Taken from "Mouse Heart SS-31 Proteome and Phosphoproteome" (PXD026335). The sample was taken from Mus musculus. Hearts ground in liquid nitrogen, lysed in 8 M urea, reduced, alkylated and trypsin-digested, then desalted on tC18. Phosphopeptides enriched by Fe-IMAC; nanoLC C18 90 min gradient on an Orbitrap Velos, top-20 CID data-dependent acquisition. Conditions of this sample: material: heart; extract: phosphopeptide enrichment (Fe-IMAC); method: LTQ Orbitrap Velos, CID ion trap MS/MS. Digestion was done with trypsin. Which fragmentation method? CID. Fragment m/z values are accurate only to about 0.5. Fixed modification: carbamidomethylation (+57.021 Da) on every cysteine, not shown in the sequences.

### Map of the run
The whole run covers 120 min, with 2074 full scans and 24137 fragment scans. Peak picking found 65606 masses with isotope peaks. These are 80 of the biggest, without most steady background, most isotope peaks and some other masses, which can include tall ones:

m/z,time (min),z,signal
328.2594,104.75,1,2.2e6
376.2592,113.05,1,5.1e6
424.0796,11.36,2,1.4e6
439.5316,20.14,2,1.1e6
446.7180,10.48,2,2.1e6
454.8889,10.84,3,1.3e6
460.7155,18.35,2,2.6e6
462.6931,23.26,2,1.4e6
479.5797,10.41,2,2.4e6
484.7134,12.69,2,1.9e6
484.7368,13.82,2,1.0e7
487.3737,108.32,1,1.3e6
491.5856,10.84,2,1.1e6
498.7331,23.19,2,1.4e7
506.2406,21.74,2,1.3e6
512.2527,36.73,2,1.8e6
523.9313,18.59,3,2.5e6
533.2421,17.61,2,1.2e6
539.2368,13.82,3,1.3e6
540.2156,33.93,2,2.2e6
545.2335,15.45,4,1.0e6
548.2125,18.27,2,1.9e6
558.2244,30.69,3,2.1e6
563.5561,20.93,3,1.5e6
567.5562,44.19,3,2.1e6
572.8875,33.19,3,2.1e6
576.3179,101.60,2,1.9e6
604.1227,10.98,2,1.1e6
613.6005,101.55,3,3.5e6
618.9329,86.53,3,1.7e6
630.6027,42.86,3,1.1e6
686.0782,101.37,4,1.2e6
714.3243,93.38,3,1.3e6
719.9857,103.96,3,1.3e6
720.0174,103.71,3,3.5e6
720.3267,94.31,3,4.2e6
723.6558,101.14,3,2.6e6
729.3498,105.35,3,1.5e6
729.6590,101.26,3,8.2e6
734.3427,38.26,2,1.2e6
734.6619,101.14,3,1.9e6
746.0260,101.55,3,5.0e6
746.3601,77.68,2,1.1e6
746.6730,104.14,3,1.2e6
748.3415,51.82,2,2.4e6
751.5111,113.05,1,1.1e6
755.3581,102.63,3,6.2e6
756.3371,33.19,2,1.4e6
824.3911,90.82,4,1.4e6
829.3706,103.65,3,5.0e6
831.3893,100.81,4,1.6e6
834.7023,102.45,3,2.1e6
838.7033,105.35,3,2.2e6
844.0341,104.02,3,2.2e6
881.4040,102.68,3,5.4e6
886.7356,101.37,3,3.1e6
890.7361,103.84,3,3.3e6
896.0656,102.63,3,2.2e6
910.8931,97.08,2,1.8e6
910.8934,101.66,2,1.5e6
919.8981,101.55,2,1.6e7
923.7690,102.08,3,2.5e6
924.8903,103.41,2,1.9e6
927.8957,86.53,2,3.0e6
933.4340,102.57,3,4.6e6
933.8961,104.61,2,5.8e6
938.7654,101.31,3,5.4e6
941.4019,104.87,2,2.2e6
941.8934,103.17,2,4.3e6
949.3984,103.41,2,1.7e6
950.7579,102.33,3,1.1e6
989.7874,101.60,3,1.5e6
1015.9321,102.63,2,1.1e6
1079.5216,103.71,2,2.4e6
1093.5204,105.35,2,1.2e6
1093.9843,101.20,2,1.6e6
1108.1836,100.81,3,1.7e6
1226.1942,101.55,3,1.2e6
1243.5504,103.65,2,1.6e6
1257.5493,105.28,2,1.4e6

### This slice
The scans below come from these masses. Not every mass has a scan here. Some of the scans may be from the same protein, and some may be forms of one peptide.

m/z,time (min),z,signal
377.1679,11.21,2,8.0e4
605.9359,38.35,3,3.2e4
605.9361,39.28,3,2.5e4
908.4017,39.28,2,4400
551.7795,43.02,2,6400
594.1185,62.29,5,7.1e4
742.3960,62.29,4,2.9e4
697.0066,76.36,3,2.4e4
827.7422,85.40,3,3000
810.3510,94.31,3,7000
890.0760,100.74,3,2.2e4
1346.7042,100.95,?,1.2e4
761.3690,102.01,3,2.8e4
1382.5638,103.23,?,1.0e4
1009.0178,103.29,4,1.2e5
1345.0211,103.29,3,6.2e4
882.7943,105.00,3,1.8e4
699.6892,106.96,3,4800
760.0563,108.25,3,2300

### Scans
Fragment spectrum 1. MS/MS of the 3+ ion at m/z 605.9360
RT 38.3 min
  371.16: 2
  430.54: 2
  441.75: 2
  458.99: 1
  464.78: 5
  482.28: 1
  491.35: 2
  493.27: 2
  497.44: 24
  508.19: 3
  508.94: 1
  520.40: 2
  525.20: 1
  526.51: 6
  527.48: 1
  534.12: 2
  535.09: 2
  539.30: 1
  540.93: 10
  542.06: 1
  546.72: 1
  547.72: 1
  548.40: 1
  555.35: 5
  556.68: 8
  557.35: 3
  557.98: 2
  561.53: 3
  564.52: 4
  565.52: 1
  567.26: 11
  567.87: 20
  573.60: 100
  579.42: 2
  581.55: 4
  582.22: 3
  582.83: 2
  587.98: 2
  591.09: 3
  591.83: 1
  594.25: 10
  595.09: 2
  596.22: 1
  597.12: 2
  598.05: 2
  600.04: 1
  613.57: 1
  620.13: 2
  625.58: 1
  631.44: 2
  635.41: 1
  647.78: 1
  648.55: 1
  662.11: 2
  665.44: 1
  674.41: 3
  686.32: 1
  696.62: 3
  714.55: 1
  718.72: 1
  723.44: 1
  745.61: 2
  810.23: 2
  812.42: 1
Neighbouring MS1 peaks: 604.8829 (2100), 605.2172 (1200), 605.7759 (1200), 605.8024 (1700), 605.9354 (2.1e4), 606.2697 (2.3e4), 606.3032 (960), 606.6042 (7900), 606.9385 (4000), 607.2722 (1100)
Sequence: (pyro)-QQSPS(ph)PIRHS(ph)PSPVR
Posterior probability: 80%
Close rivals: (pyro)-QQS(ph)PSPIRHS(ph)PSPVR (10%)
Assignments, assuming the first: y12+++ (497.44), y8++ (508.19), y5 (555.35), parent-H3PO4+++ (573.60), b10-H3PO4++ (582.22), b5 (591.09), b12-H3PO4++ (674.41), y12++ (745.61)

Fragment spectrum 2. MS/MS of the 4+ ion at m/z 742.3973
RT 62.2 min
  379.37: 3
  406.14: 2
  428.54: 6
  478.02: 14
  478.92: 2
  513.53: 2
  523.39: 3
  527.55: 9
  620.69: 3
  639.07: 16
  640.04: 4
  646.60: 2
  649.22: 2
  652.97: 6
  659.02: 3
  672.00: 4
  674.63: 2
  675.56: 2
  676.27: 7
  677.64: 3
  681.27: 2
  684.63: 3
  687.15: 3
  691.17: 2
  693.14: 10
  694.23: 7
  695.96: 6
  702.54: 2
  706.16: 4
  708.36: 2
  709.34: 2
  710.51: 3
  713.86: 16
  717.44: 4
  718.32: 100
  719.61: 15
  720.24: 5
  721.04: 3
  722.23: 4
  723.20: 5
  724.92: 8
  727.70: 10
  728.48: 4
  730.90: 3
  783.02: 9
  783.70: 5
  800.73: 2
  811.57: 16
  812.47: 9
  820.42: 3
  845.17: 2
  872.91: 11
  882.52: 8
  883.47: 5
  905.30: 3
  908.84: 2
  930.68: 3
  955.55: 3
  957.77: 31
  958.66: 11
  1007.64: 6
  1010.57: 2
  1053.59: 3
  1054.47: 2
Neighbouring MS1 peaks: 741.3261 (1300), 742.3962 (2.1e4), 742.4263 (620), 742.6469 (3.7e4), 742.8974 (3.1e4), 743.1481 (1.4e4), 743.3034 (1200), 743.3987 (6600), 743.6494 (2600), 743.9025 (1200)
Sequence: RPAS(ph)EPHVVPQAVKPAVIQAPSETHIK
Posterior probability: 99%
Assignments: b5-H3PO4 (523.39), b9++ (527.55), y18+++ (639.07), b13++ (724.92), y22+++ (783.02), y7 (811.57), y7 isotope (812.47), b16++ (872.91), y8 (882.52), y8 isotope (883.47), b9-H3PO4 (955.55), y18++ (957.77), y9 (1010.57), b9 (1053.59), b9 isotope (1054.47)

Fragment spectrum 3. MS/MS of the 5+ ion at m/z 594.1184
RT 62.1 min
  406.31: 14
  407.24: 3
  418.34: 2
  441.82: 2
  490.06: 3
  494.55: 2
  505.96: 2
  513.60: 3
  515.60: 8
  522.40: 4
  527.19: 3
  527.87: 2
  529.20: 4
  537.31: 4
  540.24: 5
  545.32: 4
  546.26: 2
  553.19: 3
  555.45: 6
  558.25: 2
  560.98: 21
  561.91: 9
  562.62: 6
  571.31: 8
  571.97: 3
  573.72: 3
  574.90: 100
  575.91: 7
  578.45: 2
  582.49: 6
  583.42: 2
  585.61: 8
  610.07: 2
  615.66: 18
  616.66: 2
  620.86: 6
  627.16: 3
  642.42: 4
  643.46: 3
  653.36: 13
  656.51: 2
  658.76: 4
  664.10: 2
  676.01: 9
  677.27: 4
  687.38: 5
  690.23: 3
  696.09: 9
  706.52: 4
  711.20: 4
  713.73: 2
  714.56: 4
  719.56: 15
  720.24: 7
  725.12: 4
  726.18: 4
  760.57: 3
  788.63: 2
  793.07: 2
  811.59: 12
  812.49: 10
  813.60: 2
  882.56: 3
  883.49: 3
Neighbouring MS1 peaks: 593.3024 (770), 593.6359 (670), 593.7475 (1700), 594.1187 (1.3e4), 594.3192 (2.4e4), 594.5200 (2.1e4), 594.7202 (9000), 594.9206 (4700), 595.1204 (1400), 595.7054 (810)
Sequence: RPAS(ph)EPHVVPQAVKPAVIQAPSETHIK
Posterior probability: 98%
Assignments: y7++ (406.31), parent-H3PO4^5 (574.90), b17+++ (615.66), b18+++ (653.36), b13-H3PO4++ (676.01), y13++ (696.09), y7 (811.59), y8 (882.56)

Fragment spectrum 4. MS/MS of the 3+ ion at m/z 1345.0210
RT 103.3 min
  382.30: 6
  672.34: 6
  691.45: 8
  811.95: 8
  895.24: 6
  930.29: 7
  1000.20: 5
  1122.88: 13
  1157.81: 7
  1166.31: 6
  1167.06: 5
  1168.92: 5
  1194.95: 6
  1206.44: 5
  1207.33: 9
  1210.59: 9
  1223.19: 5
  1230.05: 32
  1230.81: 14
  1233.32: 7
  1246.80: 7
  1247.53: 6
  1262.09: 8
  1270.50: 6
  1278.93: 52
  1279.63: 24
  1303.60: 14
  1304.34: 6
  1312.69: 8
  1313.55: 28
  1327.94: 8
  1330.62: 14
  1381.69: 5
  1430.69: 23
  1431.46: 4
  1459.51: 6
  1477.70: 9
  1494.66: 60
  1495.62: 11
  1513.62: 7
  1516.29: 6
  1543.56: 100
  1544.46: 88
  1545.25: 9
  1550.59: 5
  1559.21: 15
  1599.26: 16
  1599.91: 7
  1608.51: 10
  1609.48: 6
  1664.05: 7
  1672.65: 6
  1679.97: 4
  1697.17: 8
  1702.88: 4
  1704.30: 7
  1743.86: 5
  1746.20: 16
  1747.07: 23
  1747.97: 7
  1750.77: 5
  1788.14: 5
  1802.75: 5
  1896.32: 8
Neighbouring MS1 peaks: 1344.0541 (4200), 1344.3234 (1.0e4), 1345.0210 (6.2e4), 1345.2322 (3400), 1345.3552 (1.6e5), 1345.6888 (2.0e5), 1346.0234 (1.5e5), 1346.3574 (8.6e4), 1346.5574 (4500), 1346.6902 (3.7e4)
Sequence: EATLQFEEPEGVFPGASSAAQVS(ph)PVTIKPLITLTAEPK
Posterior probability: 65%
Close rivals: EATLQFEEPEGVFPGASSAAQVSPVTIKPLIT(ph)LTAEPK (10%); EATLQFEEPEGVFPGASSAAQVSPVT(ph)IKPLITLTAEPK (5%); EATLQFEEPEGVFPGASSAAQVSPVTIKPLITLT(ph)AEPK (5%); another sequence or form (15%)
Assignments, assuming the first: b6-H2O (672.34), y21++ (1122.88), y22++ (1166.31), b23++ or y34+++ (1207.33), y11 (1210.59), y24++ (1230.05), b24-H2O++ (1246.80), y25++ (1278.93), y26-H3PO4++ (1303.60), b12-NH3 (1313.55), b12 (1330.62), y28++ (1430.69), b13 (1477.70), y29++ (1494.66), y30++ (1543.56), y31-H3PO4++ (1559.21), y31-H2O++ or y31-NH3++ (1599.26), y32++ (1672.65), y33-H3PO4++ (1697.17), b16 (1702.88), y33++ (1746.20), y16 (1788.14)

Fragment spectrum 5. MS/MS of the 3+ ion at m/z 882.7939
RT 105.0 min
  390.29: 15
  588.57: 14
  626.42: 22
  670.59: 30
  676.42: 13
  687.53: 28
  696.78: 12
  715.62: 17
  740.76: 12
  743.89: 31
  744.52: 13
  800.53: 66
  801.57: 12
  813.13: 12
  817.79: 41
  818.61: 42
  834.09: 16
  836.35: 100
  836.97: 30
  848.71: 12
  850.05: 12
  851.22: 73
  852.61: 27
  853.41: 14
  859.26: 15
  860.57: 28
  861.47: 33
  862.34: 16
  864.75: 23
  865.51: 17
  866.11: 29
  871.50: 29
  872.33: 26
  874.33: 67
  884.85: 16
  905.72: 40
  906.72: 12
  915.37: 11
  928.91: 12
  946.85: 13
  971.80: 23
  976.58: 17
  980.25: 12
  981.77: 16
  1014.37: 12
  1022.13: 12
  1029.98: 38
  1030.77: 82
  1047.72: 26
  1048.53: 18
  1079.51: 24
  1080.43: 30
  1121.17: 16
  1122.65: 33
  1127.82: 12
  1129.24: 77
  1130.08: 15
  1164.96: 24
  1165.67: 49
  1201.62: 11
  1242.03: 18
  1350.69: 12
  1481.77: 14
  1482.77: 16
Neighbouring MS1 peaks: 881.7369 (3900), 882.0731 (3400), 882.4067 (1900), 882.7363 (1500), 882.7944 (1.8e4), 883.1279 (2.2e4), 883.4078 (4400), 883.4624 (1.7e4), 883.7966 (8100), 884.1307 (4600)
Sequence: (fo)-ITQETIRQETEEIAASMVVVATAK
Posterior probability: 25%
Close rivals: another sequence or form (75%)
Assignments: y4 (390.29), y6 (588.57), y7-NH3 or b11-H2O++ (670.59), y7 (687.53), b12++ (743.89), b13++ (800.53), y8 (818.61), b14++ (836.35), b7-H2O (852.61), b15++ (871.50), y9 (905.72), y9 isotope (906.72), b16++ (915.37), b17-H2O++ (971.80), y10 (976.58), b18++ (1029.98), y11 (1047.72), y11 isotope (1048.53), b19++ (1079.51), b9 (1127.82), b20++ (1129.24), b21++ (1164.96)

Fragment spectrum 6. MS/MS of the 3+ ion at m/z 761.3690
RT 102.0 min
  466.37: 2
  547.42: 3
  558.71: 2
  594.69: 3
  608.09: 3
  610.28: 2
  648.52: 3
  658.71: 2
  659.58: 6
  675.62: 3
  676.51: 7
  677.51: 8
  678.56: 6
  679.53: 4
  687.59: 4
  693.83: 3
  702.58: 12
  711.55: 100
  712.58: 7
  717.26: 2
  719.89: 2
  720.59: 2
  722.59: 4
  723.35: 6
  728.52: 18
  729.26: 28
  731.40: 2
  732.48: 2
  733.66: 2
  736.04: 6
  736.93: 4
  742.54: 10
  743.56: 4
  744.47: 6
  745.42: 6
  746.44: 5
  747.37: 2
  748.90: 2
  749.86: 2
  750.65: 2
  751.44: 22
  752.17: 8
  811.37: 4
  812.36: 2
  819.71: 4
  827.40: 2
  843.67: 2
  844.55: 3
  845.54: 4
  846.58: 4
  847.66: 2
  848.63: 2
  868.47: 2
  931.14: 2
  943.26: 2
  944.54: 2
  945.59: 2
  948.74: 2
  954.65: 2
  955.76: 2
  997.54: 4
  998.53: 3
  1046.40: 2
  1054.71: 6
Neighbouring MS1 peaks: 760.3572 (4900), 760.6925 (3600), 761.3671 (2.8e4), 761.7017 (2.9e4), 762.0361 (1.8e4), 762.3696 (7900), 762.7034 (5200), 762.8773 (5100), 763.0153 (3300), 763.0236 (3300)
Sequence: LHIIDVQLS(ph)DAGEYTCVLR
Posterior probability: 99%
Assignments: y4 (547.42), y5 (648.52), b13-H3PO4++ (687.59), y12++ (732.48), y6 (811.37), y6 isotope (812.36), y8 (997.54), y8 isotope (998.53), b18++ (1054.71)

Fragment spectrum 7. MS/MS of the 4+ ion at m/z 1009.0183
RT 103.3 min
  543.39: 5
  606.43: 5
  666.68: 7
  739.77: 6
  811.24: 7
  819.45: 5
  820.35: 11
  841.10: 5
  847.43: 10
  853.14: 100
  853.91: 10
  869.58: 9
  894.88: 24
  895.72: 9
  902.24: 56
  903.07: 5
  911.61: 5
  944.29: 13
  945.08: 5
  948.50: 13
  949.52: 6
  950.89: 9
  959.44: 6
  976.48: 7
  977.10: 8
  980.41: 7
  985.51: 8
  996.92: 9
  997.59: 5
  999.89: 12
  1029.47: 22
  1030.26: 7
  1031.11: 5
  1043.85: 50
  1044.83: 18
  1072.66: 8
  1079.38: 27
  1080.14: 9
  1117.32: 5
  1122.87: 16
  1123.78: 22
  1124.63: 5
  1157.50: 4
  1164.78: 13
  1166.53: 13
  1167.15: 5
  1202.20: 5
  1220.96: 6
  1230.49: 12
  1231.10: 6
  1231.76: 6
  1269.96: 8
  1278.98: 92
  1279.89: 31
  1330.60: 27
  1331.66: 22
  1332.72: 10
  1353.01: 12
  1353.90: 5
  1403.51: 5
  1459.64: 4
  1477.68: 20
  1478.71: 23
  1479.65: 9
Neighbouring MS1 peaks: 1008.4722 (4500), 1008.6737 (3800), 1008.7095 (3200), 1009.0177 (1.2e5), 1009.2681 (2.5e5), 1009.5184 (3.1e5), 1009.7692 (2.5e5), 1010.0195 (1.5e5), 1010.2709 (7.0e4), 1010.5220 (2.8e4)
Sequence: EATLQFEEPEGVFPGASSAAQVS(ph)PVTIKPLITLTAEPK
Posterior probability: 45%
Close rivals: EATLQFEEPEGVFPGASSAAQVSPVTIKPLITLT(ph)AEPK (20%); EATLQFEEPEGVFPGASSAAQVSPVTIKPLIT(ph)LTAEPK (20%); EATLQFEEPEGVFPGASSAAQVSPVT(ph)IKPLITLTAEPK (5%)
Assignments, assuming the first: b5 (543.39), y15++ (811.24), b7 (819.45), y25+++ (853.14), y26+++ or y27-H3PO4+++ (902.24), y17++ (944.29), b8 (948.50), b8 isotope (949.52), y9 (985.51), y29+++ or y30-H3PO4+++ (996.92), y30+++ (1029.47), y19++ (1043.85), y20++ (1079.38), y22-H3PO4++ (1117.32), y21++ (1122.87), b22++ (1123.78), y22++ (1166.53), y24++ (1230.49), y25++ (1278.98), b12 (1330.60), b12 isotope (1331.66), y27-H3PO4++ (1353.01), b13-H2O (1459.64), b13 (1477.68), b13 isotope (1478.71)

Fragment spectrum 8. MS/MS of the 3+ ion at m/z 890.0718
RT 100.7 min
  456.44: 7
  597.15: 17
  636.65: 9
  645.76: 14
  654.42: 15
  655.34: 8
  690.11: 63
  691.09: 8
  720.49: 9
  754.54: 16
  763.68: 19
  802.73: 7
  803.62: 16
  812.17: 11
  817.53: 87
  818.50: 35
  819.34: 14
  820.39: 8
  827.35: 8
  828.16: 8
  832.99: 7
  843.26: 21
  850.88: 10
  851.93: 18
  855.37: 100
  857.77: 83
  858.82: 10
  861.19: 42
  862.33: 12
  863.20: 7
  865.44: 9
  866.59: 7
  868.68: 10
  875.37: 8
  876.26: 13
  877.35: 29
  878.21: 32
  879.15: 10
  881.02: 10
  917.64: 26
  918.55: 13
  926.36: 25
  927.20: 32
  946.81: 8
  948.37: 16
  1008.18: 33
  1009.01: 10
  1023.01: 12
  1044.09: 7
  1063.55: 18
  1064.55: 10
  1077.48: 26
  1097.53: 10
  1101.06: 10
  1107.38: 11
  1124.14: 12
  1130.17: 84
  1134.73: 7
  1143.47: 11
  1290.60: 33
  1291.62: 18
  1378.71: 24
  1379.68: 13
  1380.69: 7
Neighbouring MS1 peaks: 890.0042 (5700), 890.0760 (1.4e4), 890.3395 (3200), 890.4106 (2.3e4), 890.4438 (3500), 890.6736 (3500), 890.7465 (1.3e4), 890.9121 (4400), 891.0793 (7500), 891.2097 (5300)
Sequence: VRAEPTPS(ph)PQFPFADMPPPDTYK
Posterior probability: 70%
Close rivals: VRAEPT(ph)PSPQFPFADMPPPDTYK (15%)
Assignments, assuming the first: b4 (456.44), b11-H3PO4++ (597.15), b11++ or b12-H3PO4++ (645.76), b6 (654.42), b6 isotope (655.34), y12++ (690.11), y6 (720.49), b14-H3PO4++ or y13-H2O++ (754.54), y13++ (763.68), b14++ (803.62), b15-H3PO4++ (812.17), y7 (817.53), y7 isotope (818.50), y14++ (827.35), b15-H2O++ (851.93), parent-H3PO4+++ (857.77), b15++ (861.19), y15++ (876.26), b16-H2O++ or b9-H3PO4 (917.64), b16++ or b17-H3PO4++ (926.36), y8 (948.37), y17++ (1008.18), b19-H3PO4++ (1023.01), y9 (1063.55), y9 isotope (1064.55), y19++ (1107.38), y10 (1134.73), b10 (1143.47), b11 (1290.60), b11 isotope (1291.62), y12 (1378.71), y12 isotope (1379.68)

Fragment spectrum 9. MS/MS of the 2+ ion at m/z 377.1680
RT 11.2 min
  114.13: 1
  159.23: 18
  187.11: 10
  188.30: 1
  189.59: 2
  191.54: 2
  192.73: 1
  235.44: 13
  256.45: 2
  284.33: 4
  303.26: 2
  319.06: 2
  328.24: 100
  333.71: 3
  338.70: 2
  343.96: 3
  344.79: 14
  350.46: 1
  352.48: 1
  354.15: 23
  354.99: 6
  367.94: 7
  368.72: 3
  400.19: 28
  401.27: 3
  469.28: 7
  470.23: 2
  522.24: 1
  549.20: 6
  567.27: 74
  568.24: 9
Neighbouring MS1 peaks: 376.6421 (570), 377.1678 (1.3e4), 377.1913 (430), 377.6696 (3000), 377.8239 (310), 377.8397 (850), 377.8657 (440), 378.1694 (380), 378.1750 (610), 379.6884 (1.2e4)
Sequence: SVS(ph)PAGR
Posterior probability: 99%
Assignments: a2 (159.23), b2 (187.11), y5-H3PO4++ (235.44), y5++ (284.33), y3 (303.26), parent-H3PO4++ (328.24), y6++ (333.71), b3 (354.15), b3 isotope (354.99), y4 (400.19), y4 isotope (401.27), y5-H3PO4 (469.28), y5-H3PO4 isotope (470.23), b5 (522.24), y5-H2O (549.20), y5 (567.27), y5 isotope (568.24)

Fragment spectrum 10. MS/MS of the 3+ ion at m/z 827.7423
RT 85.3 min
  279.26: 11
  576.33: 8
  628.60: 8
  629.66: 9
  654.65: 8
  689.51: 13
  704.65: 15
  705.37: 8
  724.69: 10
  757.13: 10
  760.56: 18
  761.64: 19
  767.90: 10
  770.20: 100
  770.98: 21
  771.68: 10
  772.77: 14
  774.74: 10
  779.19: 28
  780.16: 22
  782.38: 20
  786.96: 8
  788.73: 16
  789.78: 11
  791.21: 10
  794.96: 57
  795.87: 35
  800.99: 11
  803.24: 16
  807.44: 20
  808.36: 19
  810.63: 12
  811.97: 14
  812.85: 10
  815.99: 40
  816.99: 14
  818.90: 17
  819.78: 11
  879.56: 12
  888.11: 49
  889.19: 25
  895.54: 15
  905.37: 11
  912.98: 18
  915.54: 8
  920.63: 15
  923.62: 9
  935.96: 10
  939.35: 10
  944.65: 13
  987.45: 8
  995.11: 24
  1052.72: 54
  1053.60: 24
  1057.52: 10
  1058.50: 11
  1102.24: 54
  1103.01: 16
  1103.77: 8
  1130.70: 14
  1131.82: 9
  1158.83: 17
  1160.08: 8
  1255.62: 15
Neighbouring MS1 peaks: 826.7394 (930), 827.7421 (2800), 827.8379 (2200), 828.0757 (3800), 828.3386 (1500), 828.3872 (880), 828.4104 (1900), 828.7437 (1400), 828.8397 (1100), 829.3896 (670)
Sequence: (fo)-HLVDTISEEGDTVHLTSSISNAK
Posterior probability: 80%
Close rivals: another sequence or form (20%)
Assignments: b2 (279.26), b5-H2O (576.33), y12++ (629.66), b12-H2O++ (654.65), b6-H2O or y7-NH3 (689.51), y8 (807.44), y17++ (888.11), y9 (920.63), b8 (923.62), y18++ (944.65), y19++ (995.11), y20++ or b9 (1052.72), y10 (1057.52), y21++ (1102.24), y22++ (1158.83)

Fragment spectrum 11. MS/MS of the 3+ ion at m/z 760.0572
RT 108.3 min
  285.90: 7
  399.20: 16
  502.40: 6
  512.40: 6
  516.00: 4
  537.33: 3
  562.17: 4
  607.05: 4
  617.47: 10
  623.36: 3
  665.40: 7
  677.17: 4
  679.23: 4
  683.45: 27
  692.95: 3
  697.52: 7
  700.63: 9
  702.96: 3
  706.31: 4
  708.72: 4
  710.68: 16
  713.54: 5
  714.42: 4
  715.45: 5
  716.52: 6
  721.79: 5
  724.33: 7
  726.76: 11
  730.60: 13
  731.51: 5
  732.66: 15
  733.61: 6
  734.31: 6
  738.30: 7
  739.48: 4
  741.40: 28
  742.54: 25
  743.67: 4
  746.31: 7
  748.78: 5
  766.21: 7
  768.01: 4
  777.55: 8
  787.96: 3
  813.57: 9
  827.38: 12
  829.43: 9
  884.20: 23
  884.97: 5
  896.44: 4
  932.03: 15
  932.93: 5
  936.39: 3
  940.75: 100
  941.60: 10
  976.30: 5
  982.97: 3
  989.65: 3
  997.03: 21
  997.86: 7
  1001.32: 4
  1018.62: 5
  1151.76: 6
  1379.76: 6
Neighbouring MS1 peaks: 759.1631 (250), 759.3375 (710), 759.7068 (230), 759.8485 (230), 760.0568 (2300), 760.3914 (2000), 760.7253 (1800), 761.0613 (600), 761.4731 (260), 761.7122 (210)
Sequence: (fo)-DAAIIDVTSSFTSLVLDNVNR
Posterior probability: 85%
Close rivals: another sequence or form (15%)
Assignments: b4 (399.20), y4 (502.40), b5 (512.40), y5 (617.47), y13++ (726.76), y6 (730.60), y6 isotope (731.51), b8 (827.38), y7 (829.43), y16++ (884.20), b9-H2O (896.44), y17++ (940.75), y18++ (997.03)

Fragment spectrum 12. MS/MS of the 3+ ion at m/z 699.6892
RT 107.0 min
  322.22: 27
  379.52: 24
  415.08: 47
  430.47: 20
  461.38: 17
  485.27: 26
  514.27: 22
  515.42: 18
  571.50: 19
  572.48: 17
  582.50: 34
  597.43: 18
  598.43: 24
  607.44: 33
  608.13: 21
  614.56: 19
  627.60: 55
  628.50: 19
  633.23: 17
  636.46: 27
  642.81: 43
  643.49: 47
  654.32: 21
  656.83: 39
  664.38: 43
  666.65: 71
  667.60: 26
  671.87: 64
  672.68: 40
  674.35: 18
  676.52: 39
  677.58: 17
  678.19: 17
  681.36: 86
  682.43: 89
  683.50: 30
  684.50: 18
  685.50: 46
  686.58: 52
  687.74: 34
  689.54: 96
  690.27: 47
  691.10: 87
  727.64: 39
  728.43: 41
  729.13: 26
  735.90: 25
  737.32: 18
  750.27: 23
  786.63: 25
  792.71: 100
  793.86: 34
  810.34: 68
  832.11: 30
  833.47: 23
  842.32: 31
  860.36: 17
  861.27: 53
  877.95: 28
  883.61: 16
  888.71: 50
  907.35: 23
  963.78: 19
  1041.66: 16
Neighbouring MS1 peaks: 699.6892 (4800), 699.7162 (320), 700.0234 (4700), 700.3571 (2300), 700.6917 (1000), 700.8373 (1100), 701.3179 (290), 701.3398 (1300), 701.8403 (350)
Sequence: (fo)-SLDAVITNLTQGEEYLFR
Posterior probability: 90%
Assignments: y2 (322.22), b5 (514.27), y4 (598.43), b6 (627.60), y11++ (685.50), y5 (727.64), b7 (728.43), y12++ (735.90), y13++ (792.71), b15++ (832.11), y14++ (842.32), y15++ (877.95), b16++ (888.71), y8 (1041.66)

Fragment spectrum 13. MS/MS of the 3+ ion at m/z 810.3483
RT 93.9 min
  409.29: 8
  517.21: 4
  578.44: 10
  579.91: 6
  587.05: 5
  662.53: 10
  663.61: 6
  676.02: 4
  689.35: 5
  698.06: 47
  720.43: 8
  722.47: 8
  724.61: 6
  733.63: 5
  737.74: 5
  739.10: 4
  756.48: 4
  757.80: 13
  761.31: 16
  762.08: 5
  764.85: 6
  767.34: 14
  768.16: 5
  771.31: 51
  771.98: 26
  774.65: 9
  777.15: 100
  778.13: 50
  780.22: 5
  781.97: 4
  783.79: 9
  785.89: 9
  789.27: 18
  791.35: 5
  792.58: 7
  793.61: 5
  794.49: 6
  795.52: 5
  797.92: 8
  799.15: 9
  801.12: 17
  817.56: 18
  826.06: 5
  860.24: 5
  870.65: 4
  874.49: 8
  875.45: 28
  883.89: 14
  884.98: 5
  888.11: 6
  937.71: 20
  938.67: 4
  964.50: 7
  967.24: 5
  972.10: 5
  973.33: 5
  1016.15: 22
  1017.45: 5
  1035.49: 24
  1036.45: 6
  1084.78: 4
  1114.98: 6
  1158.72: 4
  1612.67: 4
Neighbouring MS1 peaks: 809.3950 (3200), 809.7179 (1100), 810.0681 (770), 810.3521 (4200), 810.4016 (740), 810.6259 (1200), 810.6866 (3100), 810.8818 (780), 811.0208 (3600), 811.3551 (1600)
Sequence: AEPTPS(ph)PQFPFADM(ox)PPPDTYK
Posterior probability: 80%
Close rivals: AEPT(ph)PSPQFPFADM(ox)PPPDTYK (10%)
Assignments, assuming the first: y7++ (409.29), b7-H3PO4 (662.53), b7-H3PO4 isotope (663.61), b12++ (676.02), y12++ (698.06), y6 (720.43), b13++ (733.63), b14-H3PO4++ (757.80), y13++ (771.31), b14-H2O++ (797.92), y7 (817.56), y15++ (883.89), y8 (964.50), y17++ (1016.15), b9 (1035.49), b9 isotope (1036.45), y19++ (1114.98), b14 (1612.67)

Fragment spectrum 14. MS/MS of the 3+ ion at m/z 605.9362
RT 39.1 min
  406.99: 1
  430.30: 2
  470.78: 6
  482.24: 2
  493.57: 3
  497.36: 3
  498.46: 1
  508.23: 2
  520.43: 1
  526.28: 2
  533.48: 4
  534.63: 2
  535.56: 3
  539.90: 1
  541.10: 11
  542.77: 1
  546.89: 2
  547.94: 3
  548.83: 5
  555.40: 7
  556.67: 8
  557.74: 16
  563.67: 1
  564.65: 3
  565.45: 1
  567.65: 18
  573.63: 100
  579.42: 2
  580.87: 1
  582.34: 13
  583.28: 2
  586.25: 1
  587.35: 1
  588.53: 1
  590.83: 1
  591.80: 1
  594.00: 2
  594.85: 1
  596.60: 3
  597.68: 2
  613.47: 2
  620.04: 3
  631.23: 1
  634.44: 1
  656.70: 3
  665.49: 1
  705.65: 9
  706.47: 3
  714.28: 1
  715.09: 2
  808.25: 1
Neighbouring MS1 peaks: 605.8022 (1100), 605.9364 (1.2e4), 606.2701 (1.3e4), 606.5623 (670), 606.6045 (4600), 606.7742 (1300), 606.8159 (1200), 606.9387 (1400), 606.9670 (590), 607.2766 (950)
Sequence: (pyro)-QQS(ph)PSPIRHS(ph)PSPVR
Posterior probability: 85%
Close rivals: (pyro)-QQS(ph)PS(ph)PIRHSPSPVR (5%)
Assignments, assuming the first: y8++ (508.23), y5 (555.40), parent-H3PO4+++ (573.63), b10-H3PO4++ (582.34), y12++ (705.65)

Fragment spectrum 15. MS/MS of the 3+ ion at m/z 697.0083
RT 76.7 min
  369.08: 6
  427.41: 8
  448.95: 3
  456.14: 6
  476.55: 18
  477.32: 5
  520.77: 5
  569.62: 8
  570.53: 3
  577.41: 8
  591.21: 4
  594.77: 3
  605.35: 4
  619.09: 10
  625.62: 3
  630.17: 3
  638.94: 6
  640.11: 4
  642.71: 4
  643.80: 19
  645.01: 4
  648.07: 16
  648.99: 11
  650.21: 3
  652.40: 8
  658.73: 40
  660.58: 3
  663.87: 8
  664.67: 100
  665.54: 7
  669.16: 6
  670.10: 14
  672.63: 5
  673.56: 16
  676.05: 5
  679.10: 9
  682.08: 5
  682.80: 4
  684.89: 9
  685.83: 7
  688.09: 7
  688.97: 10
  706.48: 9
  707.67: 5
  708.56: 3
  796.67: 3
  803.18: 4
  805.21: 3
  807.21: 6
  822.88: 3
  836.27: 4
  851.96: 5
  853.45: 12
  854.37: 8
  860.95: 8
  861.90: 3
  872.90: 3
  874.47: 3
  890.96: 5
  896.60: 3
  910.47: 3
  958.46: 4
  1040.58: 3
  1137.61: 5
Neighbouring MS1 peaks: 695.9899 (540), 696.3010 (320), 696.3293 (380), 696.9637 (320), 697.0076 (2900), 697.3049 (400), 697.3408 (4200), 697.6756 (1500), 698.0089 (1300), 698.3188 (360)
Sequence: LVRPLYS(ph)VEVM(ox)ETETAR
Posterior probability: 95%
Assignments: y5 (577.41), b10++ (619.09), b11-H3PO4++ (643.80), parent-H3PO4+++ (664.67), y6 (706.48), y6 isotope (707.67), y7 (853.45), y7 isotope (854.37), y14++ (860.95), b9 (1137.61)

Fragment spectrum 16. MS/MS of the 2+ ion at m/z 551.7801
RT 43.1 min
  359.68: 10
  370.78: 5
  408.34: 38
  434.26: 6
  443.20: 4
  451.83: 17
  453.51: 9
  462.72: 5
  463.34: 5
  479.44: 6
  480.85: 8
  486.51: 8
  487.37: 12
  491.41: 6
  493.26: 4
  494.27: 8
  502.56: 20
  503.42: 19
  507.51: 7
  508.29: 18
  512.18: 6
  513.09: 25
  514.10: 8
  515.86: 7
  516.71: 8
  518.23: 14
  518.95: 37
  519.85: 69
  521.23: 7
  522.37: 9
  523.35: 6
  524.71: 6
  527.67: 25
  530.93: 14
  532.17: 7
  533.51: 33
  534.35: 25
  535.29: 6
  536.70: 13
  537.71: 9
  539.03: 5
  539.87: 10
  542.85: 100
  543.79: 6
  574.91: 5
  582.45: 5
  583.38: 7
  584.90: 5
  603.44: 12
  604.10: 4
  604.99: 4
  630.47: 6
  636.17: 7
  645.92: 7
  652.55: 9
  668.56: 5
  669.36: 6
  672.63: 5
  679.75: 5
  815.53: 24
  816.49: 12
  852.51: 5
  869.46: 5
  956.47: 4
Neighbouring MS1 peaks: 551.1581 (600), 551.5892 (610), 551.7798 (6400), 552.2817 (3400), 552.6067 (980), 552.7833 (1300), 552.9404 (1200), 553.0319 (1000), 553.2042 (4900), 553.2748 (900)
Sequence: (fo)-TASPHFTVSK
Posterior probability: 90%
Assignments: y6++ (359.68), y7++ (408.34), y4 (434.26), y8++ (451.83), y9++ (487.37), b5 (522.37), parent-H2O++ (542.85), b6 (669.36), y7 (815.53), y7 isotope (816.49), b8 (869.46)

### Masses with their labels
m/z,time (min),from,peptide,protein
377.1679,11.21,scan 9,SVS(ph)PAGR,Ttn
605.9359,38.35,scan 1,(pyro)-QQSPS(ph)PIRHS(ph)PSPVR (site uncertain),Ttn
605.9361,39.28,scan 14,(pyro)-QQS(ph)PSPIRHS(ph)PSPVR (site uncertain),Ttn
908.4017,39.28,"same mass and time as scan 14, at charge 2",(pyro)-QQS(ph)PSPIRHS(ph)PSPVR (site uncertain),Ttn
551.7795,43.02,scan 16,(fo)-TASPHFTVSK,Ttn
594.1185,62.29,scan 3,RPAS(ph)EPHVVPQAVKPAVIQAPSETHIK,Ttn
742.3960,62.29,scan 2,RPAS(ph)EPHVVPQAVKPAVIQAPSETHIK,Ttn
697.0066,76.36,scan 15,LVRPLYS(ph)VEVM(ox)ETETAR,Ttn
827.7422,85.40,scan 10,(fo)-HLVDTISEEGDTVHLTSSISNAK (uncertain),"Ttn, if the peptide is right"
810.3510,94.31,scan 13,AEPTPS(ph)PQFPFADM(ox)PPPDTYK (site uncertain),Ttn
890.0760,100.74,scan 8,VRAEPTPS(ph)PQFPFADMPPPDTYK (site uncertain),Ttn
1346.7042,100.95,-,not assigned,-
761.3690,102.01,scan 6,LHIIDVQLS(ph)DAGEYTCVLR,Ttn
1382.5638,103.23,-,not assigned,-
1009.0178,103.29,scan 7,EATLQFEEPEGVFPGASSAAQVS(ph)PVTIKPLITLTAEPK (site uncertain),Ttn
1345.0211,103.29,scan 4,EATLQFEEPEGVFPGASSAAQVS(ph)PVTIKPLITLTAEPK (site uncertain),Ttn
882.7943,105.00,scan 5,(fo)-ITQETIRQETEEIAASMVVVATAK (only a guess),"Ttn, if the peptide is right"
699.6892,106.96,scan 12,(fo)-SLDAVITNLTQGEEYLFR,Ttn
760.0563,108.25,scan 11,(fo)-DAAIIDVTSSFTSLVLDNVNR,Ttn

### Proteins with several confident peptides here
- Scans 1, 2, 3, 4, 6, 7, 8, 9, 11, 12, 13, 14, 15 and 16: 11 peptides of Titin (Ttn, A2ASS6). These scans cover residues 279-293, 305-311, 753-779, 812-821, 872-894, 3848-3885, 12964-12982, 13898-13914, 24774-24794 and 24974-24991 of its 35213 residues. Scans 5 and 10 may belong here too.